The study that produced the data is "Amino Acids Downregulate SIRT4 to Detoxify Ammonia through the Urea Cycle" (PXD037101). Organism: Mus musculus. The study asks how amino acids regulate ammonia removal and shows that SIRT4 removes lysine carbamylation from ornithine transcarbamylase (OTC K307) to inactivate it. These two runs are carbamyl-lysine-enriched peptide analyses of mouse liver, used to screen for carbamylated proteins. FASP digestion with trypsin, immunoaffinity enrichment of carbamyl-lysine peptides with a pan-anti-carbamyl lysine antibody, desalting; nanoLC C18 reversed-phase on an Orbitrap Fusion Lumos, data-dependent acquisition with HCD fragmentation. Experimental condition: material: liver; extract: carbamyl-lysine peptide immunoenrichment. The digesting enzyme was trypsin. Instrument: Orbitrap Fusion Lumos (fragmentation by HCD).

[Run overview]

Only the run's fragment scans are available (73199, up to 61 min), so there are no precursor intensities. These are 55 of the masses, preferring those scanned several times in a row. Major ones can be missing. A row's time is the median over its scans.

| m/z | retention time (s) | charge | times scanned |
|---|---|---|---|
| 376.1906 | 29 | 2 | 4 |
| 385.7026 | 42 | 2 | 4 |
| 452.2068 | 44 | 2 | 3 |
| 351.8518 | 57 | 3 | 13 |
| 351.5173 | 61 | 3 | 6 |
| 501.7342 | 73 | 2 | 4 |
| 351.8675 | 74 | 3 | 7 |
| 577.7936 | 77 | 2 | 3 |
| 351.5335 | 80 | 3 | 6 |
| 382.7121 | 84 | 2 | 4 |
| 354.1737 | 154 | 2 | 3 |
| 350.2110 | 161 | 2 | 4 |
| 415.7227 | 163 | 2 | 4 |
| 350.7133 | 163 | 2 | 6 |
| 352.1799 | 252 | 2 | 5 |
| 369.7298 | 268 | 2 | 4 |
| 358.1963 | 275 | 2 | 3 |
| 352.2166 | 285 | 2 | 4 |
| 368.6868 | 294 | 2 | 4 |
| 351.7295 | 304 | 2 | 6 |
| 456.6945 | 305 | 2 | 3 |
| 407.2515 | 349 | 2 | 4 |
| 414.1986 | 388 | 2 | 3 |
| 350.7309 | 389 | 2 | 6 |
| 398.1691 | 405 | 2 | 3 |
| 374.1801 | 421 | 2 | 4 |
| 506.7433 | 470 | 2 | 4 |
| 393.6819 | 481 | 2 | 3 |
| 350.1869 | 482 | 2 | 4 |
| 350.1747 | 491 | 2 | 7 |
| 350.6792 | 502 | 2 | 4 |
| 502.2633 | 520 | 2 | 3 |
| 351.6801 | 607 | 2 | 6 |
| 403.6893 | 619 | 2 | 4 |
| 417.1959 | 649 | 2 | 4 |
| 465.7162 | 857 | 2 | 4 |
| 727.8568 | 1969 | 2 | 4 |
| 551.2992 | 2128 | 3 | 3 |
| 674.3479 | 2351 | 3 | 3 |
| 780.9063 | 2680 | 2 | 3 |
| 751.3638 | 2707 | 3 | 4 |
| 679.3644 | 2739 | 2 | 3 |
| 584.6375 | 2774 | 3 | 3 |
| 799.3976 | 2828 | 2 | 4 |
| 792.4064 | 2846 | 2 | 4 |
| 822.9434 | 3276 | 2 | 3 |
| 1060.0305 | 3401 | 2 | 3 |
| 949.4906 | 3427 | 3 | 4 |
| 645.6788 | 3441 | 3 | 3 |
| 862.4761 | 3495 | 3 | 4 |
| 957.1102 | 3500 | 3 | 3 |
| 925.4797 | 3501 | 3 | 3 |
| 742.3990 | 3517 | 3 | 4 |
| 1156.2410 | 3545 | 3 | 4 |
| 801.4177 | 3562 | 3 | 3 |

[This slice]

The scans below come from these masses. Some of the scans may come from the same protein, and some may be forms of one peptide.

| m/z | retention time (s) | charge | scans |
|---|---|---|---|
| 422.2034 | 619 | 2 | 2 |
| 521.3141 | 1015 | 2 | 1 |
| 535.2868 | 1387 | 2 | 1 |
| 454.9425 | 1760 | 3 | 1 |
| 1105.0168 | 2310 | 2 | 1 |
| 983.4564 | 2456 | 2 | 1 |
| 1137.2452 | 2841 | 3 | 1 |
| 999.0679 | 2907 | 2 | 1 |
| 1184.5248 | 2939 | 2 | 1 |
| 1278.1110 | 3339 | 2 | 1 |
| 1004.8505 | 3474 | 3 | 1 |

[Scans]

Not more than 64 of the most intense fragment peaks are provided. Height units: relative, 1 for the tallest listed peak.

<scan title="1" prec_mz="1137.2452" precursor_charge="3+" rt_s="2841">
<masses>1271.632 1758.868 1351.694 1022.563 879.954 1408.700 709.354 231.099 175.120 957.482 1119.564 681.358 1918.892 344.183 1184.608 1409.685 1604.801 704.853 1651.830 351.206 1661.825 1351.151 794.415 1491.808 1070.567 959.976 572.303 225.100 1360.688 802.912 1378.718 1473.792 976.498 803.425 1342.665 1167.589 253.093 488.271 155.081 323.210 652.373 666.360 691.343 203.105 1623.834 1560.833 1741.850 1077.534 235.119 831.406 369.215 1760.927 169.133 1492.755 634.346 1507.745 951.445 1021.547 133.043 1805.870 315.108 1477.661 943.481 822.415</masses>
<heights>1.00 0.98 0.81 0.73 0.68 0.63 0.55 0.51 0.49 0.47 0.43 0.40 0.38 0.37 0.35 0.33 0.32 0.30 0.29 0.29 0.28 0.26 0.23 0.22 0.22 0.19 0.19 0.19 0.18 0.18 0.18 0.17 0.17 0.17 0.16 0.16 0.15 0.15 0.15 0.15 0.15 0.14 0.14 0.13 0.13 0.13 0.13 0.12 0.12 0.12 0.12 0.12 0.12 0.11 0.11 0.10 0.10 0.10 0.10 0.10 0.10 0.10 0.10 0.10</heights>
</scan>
Fragment assignments: [(175.120, "y1 +R"), (666.360, "y5"), (794.415, "y6 +Q"), (957.482, "y7 +Y"), (1070.567, "y8 +I"), (1184.608, "y9 +N"), (1271.632, "y10 +S"), (1408.700, "y11 +H"), (704.853, "y11++"), (1507.745, "y12 +V"), (1604.801, "y13 +P"), (802.912, "y13++"), (1661.825, "y14 +G"), (1758.868, "y15 +P"), (879.954, "y15++"), (1918.892, "y16 +C(cam)"), (959.976, "y16++"), (231.099, "b2 +TE"), (344.183, "b3 +L"), (572.303, "b5 +LD"), (709.354, "b6 +H"), (976.498, "b9 +PGI"), (1378.718, "b13"), (1491.808, "b14 +I"), (1651.830, "b15 +C(cam)"), (1167.589, "y9-NH3"), (822.415, "y14-H2O++"), (1741.850, "y15-NH3"), (951.445, "y16-NH3++"), (1342.665, "y24-NH3++"), (691.343, "b6-H2O"), (1360.688, "b13-H2O"), (1473.792, "b14-H2O"), (203.105, "a2"), (681.358, "a6"), (1623.834, "a15"), (155.081, "internal-PG"), (225.100, "internal-HS"), (235.119, "internal-HP"), (253.093, "internal-DH"), (351.206, "internal-PGPV"), (369.215, "internal-PGIT"), (133.043, "immonium C(cam)")]
Assignment: TELLDHPGITLSTIC(cam)PGPVHSNIYQNYLTR (confidence 0.99)
Source protein: Dehydrogenase/reductase 7 like 1 (Dhrs7l, A0A140LIS8)

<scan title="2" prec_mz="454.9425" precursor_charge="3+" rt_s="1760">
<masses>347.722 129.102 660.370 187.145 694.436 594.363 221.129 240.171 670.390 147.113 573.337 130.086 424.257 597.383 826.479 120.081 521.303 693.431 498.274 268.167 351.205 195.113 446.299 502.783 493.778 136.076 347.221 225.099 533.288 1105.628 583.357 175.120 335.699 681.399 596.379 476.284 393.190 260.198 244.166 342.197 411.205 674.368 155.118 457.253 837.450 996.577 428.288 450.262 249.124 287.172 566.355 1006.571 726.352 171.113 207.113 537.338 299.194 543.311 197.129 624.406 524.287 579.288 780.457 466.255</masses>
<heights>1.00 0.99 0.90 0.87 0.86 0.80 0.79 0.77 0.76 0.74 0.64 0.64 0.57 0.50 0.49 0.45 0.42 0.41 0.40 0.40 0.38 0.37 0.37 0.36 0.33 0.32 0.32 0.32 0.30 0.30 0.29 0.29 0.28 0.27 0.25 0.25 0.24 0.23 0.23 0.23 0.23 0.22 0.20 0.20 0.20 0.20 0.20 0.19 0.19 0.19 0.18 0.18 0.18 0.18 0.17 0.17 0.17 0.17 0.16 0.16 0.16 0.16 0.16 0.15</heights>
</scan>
Fragment assignments: [(175.120, "y1 +R"), (670.390, "y6"), (335.699, "y6++"), (826.479, "y8 +GV"), (171.113, "b2 +LG"), (537.338, "b6"), (594.363, "b7 +G"), (693.431, "b8 +V")]
Assignment: LGGIPVGVIAVET(-h2o)R (confidence 0.20); else LGGIPVGVIAVE(-h2o)TR (confidence 0.10)
The site of the modification is ambiguous.
Source protein: Acetyl-CoA carboxylase 2 (Acacb, E9Q4Z2), if the peptide is right

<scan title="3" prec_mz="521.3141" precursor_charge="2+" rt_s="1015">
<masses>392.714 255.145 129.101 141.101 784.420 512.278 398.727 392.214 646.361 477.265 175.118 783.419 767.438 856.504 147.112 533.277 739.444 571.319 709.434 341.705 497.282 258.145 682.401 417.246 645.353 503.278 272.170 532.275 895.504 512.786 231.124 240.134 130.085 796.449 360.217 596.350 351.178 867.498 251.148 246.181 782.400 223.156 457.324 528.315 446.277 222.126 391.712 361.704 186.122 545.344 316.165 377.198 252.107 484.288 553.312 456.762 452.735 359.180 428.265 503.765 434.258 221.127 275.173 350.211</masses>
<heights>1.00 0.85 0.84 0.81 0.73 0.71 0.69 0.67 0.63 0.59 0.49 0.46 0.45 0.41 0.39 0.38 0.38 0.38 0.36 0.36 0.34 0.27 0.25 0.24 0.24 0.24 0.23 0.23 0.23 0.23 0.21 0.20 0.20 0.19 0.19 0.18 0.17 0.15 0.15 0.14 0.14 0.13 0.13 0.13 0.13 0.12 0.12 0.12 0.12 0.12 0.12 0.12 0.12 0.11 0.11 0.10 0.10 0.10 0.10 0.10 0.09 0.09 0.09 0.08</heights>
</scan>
Fragment assignments: [(147.112, "y1 +K"), (246.181, "y2 +V"), (497.282, "y4 +HN"), (596.350, "y5 +V"), (709.434, "y6 +L"), (856.504, "y7 +F"), (446.277, "b3 +K(cam)FL"), (545.344, "b4 +V"), (682.401, "b5 +H"), (341.705, "b5++"), (796.449, "b6 +N"), (398.727, "b6++"), (895.504, "b7 +V"), (129.101, "y1-H2O"), (130.085, "y1-NH3"), (316.165, "b2-NH3"), (428.265, "b3-H2O"), (528.315, "b4-NH3"), (351.178, "internal-VHN")]
Assignment: K(cam)FLVHNVK (confidence 0.80); else (cam)-KFLVHNVK (confidence 0.10)
The site of the modification is ambiguous.
Source protein: Large ribosomal subunit protein eL32 (Rpl32, P62911)

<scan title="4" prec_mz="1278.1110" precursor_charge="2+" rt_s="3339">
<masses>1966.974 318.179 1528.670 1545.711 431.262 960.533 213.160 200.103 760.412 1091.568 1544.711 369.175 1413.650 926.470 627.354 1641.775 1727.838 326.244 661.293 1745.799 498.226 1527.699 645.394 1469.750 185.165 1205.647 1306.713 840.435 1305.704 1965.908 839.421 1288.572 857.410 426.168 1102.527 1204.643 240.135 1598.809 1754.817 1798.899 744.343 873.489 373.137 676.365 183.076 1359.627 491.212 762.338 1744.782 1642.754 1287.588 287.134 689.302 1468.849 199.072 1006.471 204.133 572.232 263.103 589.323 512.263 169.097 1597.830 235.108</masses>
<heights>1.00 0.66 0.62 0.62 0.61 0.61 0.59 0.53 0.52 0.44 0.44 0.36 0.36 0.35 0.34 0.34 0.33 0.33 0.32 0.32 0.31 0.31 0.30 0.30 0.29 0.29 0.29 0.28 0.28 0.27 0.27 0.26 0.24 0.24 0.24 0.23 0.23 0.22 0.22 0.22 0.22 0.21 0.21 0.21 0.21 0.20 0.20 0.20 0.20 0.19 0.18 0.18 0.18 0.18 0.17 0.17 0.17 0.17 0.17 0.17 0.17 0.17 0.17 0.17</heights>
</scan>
Fragment assignments: [(204.133, "y2 +GK"), (318.179, "y3 +N"), (431.262, "y4 +I"), (645.394, "y6 +TI"), (760.412, "y7 +D"), (873.489, "y8 +I"), (960.533, "y9 +S"), (1091.568, "y10 +M"), (1204.643, "y11 +L"), (1305.704, "y12 +T"), (1597.830, "y14 +EY"), (200.103, "b2 +AQ"), (287.134, "b3 +S"), (926.470, "y17-NH3++"), (183.076, "b2-NH3"), (572.232, "b6-H2O"), (240.135, "internal-PAA"), (369.175, "internal-EPAA"), (1205.647, "y11 iso1"), (1306.713, "y12 iso1")]
Assignment: AQSSSEPAAEEYTLMSIDTIINGK (confidence 0.99)
Source protein: Glutamate--cysteine ligase catalytic subunit (Gclc, P97494)
Apparently also in the isolation window: VLILGSGGLSIGQAGEFDYSGSQAVK, 2+, precursor 1277.16. Ions: b2 213.160, b3 326.244, y7 676.365, y8 839.421, y12 1287.588

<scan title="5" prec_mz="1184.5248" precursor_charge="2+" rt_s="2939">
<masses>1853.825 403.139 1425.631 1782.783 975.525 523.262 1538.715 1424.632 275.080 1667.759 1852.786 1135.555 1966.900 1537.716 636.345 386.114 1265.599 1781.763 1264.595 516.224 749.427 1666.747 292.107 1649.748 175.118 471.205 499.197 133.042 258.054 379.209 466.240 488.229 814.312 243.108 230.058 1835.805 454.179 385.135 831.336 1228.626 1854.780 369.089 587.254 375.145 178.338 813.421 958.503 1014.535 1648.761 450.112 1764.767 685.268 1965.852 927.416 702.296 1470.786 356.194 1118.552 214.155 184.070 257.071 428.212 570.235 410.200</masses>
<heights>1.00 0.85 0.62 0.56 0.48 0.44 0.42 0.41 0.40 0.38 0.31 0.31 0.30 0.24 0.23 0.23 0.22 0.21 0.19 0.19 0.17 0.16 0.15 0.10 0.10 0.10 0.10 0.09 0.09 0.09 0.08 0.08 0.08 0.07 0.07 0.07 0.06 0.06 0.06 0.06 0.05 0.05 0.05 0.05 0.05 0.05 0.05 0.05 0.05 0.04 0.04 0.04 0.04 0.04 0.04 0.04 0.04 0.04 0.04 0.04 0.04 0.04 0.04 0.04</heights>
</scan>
Fragment assignments: [(175.118, "y1 +R"), (379.209, "y3 +GF"), (466.240, "y4 +S"), (523.262, "y5 +G"), (636.345, "y6 +L"), (749.427, "y7 +L"), (975.525, "y9 +PE"), (1135.555, "y10 +C(cam)"), (1264.595, "y11 +E"), (1424.632, "y12 +C(cam)"), (1537.716, "y13 +L"), (1666.747, "y14 +E"), (1781.763, "y15 +D"), (275.080, "b2 +C(cam)N"), (403.139, "b3 +Q"), (516.224, "b4 +I"), (587.254, "b5 +A"), (702.296, "b6 +D"), (831.336, "b7 +E"), (958.503, "y9-NH3"), (1648.761, "y14-H2O"), (1649.748, "y14-NH3"), (1764.767, "y15-NH3"), (1835.805, "y16-NH3"), (257.071, "b2-H2O"), (258.054, "b2-NH3"), (385.135, "b3-H2O"), (386.114, "b3-NH3"), (499.197, "b4-NH3"), (570.235, "b5-NH3"), (685.268, "b6-NH3"), (814.312, "b7-NH3"), (133.042, "a1"), (375.145, "a3"), (488.229, "a4"), (243.108, "internal-NQ"), (356.194, "internal-NQI"), (428.212, "internal-QIAD"), (450.112, "internal-C(cam)EC(cam)"), (1265.599, "y11 iso1"), (1425.631, "y12 iso1"), (1538.715, "y13 iso1")]
Assignment: C(cam)NQIADELC(cam)EC(cam)PELLGSGFR (confidence 0.99)
Source protein: Glutamate--cysteine ligase catalytic subunit (Gclc, P97494)

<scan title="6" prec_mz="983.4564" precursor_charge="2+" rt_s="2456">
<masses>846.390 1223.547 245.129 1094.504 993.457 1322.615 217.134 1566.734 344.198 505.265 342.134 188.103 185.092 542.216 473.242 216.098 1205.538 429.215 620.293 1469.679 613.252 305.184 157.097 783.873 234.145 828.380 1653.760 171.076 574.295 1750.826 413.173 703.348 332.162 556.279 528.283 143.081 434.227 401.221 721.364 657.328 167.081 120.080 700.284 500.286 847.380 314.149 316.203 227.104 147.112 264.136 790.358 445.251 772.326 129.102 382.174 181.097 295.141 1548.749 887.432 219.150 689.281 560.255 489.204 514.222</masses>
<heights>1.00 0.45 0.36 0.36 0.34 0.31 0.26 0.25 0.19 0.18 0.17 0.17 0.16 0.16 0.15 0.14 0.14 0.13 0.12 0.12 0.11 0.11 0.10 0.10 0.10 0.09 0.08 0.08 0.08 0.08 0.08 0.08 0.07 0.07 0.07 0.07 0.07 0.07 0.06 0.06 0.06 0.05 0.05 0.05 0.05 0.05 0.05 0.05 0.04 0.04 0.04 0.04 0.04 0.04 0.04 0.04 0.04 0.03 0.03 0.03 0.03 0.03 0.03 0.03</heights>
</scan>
Fragment assignments: [(147.112, "y1 +K"), (234.145, "y2 +S"), (305.184, "y3 +A"), (434.227, "y4 +E"), (505.265, "y5 +A"), (620.293, "y6 +D"), (846.390, "y8 +PE"), (993.457, "y9 +F"), (1094.504, "y10 +T"), (1223.547, "y11 +E"), (1322.615, "y12 +V"), (1469.679, "y13 +F"), (1566.734, "y14 +P"), (783.873, "y14++"), (1653.760, "y15 +S"), (1750.826, "y16 +P"), (216.098, "b2 +NT"), (129.102, "y1-H2O"), (828.380, "y8-H2O"), (1205.538, "y11-H2O"), (1548.749, "y14-H2O"), (295.141, "b3-H2O"), (382.174, "b4-H2O"), (188.103, "a2"), (157.097, "internal-PS-CO"), (167.081, "internal-PS-H2O"), (185.092, "internal-PS"), (217.134, "internal-PF-CO"), (227.104, "internal-PE"), (245.129, "internal-PF"), (314.149, "internal-SPF-H2O"), (332.162, "internal-SPF"), (344.198, "internal-PFV"), (429.215, "internal-PSPF"), (473.242, "internal-PFVE"), (528.283, "internal-PSPFV"), (613.252, "internal-PEDAEA"), (657.328, "internal-PSPFVE"), (721.364, "internal-PFVETF"), (120.080, "immonium F")]
Assignment: NTPSPFVETFPEDAEASK (confidence 0.99)
Source protein: Glutamate--cysteine ligase catalytic subunit (Gclc, P97494)

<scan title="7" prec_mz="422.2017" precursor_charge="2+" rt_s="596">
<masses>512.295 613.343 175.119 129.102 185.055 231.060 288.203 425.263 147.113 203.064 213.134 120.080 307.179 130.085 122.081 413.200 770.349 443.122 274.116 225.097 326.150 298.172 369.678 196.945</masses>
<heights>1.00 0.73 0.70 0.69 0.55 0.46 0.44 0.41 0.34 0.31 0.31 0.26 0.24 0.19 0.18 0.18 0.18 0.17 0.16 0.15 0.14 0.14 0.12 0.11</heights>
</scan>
Fragment assignments: [(175.119, "y1 +R"), (288.203, "y2 +I"), (425.263, "y3 +H"), (512.295, "y4 +S"), (613.343, "y5 +T"), (307.179, "y5++"), (231.060, "b2 +DD"), (298.172, "y5-H2O++"), (203.064, "a2"), (413.200, "prec-H2O++"), (225.097, "internal-SH")]
Assignment: DDTSHIR (confidence 0.99)
Source protein: Ubiquitin carboxyl-terminal hydrolase 15 (Usp15, Q8R5H1)

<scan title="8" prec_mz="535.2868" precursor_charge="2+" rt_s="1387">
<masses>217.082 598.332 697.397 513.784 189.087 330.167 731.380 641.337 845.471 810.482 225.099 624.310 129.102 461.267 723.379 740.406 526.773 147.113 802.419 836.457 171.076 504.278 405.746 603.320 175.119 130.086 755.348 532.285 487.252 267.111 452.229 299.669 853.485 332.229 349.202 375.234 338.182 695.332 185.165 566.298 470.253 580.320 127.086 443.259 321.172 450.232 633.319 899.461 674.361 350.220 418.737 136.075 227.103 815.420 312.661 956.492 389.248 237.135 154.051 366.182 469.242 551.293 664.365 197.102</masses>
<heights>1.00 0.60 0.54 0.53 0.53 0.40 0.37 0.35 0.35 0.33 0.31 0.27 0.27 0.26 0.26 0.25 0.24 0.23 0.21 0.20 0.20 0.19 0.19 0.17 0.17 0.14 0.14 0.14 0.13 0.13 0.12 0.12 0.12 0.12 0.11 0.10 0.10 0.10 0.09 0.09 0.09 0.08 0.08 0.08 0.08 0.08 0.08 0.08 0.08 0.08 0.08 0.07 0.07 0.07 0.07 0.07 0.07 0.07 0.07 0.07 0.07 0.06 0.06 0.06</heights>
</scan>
Fragment assignments: [(175.119, "y1 +R"), (389.248, "y3 +TL"), (504.278, "y4 +D"), (633.319, "y5 +E"), (845.471, "y7 +LV"), (225.099, "b2 +SH"), (338.182, "b3 +L"), (566.298, "b5 +VE"), (487.252, "y4-NH3"), (197.102, "a2"), (526.773, "prec-NH3++")]
Assignment: SHLVEDTLR (confidence 0.90)
Source protein: E3 ISG15--protein ligase Herc6 (Herc6, F2Z461)

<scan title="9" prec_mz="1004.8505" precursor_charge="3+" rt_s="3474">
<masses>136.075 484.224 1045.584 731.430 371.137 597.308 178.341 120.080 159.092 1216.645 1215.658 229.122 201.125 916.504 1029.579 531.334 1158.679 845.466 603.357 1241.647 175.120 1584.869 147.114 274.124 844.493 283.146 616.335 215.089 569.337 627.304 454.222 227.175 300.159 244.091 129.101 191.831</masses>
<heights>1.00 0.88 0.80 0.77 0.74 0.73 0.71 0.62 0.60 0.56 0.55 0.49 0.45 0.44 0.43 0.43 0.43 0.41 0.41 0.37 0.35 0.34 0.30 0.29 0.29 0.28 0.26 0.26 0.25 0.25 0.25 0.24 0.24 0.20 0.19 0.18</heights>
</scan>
Fragment assignments: [(175.120, "y1 +R"), (603.357, "y5"), (731.430, "y6 +Q"), (845.466, "y7 +N"), (916.504, "y8 +A"), (1029.579, "y9 +I"), (1215.658, "y10 +W"), (371.137, "b3 +C(cam)VQ(-nh3)"), (484.224, "b4 +L"), (597.308, "b5 +I"), (227.175, "internal-LI"), (120.080, "immonium F"), (159.092, "immonium W")]
Assignment: C(cam)VQ(-nh3)LILVSMANDLEEVWIANQPALFR (confidence 0.40)
Source protein: Dehydrogenase/reductase 7 like 1 (Dhrs7l, A0A140LIS8), if the peptide is right

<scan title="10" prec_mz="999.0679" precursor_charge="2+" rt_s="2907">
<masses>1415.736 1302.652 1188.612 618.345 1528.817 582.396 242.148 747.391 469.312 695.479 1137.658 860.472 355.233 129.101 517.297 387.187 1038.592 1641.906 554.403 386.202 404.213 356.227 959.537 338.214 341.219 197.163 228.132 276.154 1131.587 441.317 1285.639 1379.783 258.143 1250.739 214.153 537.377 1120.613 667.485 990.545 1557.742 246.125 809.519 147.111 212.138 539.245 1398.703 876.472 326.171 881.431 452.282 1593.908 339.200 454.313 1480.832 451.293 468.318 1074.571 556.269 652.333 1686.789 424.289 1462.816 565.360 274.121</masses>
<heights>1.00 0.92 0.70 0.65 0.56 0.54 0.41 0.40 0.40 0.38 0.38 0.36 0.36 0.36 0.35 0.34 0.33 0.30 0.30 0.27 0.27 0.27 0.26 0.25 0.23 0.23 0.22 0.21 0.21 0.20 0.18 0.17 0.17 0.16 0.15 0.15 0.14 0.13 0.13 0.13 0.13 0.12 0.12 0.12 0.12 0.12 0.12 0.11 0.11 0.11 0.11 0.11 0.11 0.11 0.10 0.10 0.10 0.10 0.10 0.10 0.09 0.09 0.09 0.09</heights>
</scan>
Fragment assignments: [(147.111, "y1 +K"), (276.154, "y2 +E"), (404.213, "y3 +Q"), (517.297, "y4 +L"), (618.345, "y5 +T"), (747.391, "y6 +E"), (860.472, "y7 +L"), (959.537, "y8 +V"), (1074.571, "y9 +D"), (1131.587, "y10 +G"), (1188.612, "y11 +G"), (1302.652, "y12 +N"), (1415.736, "y13 +L"), (1528.817, "y14 +L"), (1641.906, "y15 +L"), (356.227, "b3 +KVQ"), (469.312, "b4 +L"), (582.396, "b5 +L"), (695.479, "b6 +L"), (809.519, "b7 +N"), (1038.592, "b10 +GGD"), (1137.658, "b11 +V"), (1250.739, "b12 +L"), (1379.783, "b13 +E"), (1480.832, "b14 +T"), (1593.908, "b15 +L"), (129.101, "y1-H2O"), (258.143, "y2-H2O"), (386.202, "y3-H2O"), (387.187, "y3-NH3"), (1398.703, "y13-NH3"), (876.472, "y16-H2O++"), (338.214, "b3-H2O"), (339.200, "b3-NH3"), (452.282, "b4-NH3"), (1462.816, "b14-H2O"), (441.317, "a4"), (554.403, "a5"), (667.485, "a6"), (990.545, "prec-NH3++"), (214.153, "internal-QL-CO"), (228.132, "internal-VQ"), (242.148, "internal-QL"), (341.219, "internal-VQL"), (355.233, "internal-QLL"), (468.318, "internal-QLLL")]
Assignment: KVQLLLNGGDVLETLQEK (confidence 0.99)
Source protein: Glutamate--cysteine ligase catalytic subunit (Gclc, P97494)

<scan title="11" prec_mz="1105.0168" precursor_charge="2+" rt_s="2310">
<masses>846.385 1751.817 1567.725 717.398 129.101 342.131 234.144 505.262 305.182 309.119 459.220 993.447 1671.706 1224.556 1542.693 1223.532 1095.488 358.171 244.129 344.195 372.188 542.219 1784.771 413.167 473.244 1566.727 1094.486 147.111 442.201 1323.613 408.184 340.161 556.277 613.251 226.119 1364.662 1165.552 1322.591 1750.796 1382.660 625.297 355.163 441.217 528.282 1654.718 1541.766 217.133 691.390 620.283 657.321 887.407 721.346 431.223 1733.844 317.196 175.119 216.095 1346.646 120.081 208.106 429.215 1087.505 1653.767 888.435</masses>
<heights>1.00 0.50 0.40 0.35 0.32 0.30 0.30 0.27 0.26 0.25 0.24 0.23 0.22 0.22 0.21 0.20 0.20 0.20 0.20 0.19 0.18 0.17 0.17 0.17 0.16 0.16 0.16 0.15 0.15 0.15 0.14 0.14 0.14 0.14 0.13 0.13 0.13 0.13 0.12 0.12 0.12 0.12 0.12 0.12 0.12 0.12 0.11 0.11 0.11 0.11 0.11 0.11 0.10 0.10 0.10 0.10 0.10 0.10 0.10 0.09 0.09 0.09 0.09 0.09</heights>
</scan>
Compared with scan 6, the neutral mass is about 243.12 Da heavier. Shared peaks include that scan's y8, y9, y10, y11, y12, y14, y15 and y16. Moved by the same mass: scan 6's b2 to 459.220 (b4 here).
Fragment assignments: [(147.111, "y1 +K"), (234.144, "y2 +S"), (305.182, "y3 +A"), (505.262, "y5 +AE"), (620.283, "y6 +D"), (846.385, "y8 +PE"), (993.447, "y9 +F"), (1094.486, "y10 +T"), (1223.532, "y11 +E"), (1322.591, "y12 +V"), (1566.727, "y14 +PF"), (1653.767, "y15 +S"), (1750.796, "y16 +P"), (244.129, "b2 +DK"), (358.171, "b3 +N"), (459.220, "b4 +T"), (556.277, "b5 +P"), (129.101, "y1-H2O"), (226.119, "b2-H2O"), (340.161, "b3-H2O"), (441.217, "b4-H2O"), (442.201, "b4-NH3"), (625.297, "b6-H2O"), (1346.646, "b12-NH3"), (431.223, "a4"), (216.095, "internal-NT"), (342.131, "internal-PED"), (344.195, "internal-KNT"), (413.167, "internal-PEDA"), (429.215, "internal-PSPF"), (528.282, "internal-PSPFV"), (657.321, "internal-PSPFVE"), (120.081, "immonium F"), (1095.488, "y10 iso1")]
Assignment: DKNTPSPFVETFPEDAEASK (confidence 0.99)
Source protein: Glutamate--cysteine ligase catalytic subunit (Gclc, P97494)

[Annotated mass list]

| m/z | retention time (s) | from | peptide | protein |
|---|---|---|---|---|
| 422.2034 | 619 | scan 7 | DDTSHIR | Usp15 |
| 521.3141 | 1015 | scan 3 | K(cam)FLVHNVK (site uncertain) | Rpl32 |
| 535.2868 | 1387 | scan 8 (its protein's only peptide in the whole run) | SHLVEDTLR | Herc6 (rests on one peptide) |
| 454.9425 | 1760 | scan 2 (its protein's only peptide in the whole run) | LGGIPVGVIAVET(-h2o)R (only a guess) | Acacb, if the peptide is right (rests on one peptide) |
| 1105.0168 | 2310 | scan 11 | DKNTPSPFVETFPEDAEASK | Gclc |
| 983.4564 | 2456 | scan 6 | NTPSPFVETFPEDAEASK | Gclc |
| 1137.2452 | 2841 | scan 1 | TELLDHPGITLSTIC(cam)PGPVHSNIYQNYLTR | Dhrs7l |
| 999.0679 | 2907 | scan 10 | KVQLLLNGGDVLETLQEK | Gclc |
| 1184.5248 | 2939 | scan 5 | C(cam)NQIADELC(cam)EC(cam)PELLGSGFR | Gclc |
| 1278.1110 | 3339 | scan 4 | AQSSSEPAAEEYTLMSIDTIINGK | Gclc |
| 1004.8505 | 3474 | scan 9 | C(cam)VQ(-nh3)LILVSMANDLEEVWIANQPALFR (only a guess) | Dhrs7l, if the peptide is right |

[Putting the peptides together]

- Scans 4, 5, 6, 10 and 11: 5 peptides of Glutamate--cysteine ligase catalytic subunit (Gclc, P97494). These scans cover residues 64-81, 210-229, 504-527 and 605-624 of its 637 residues.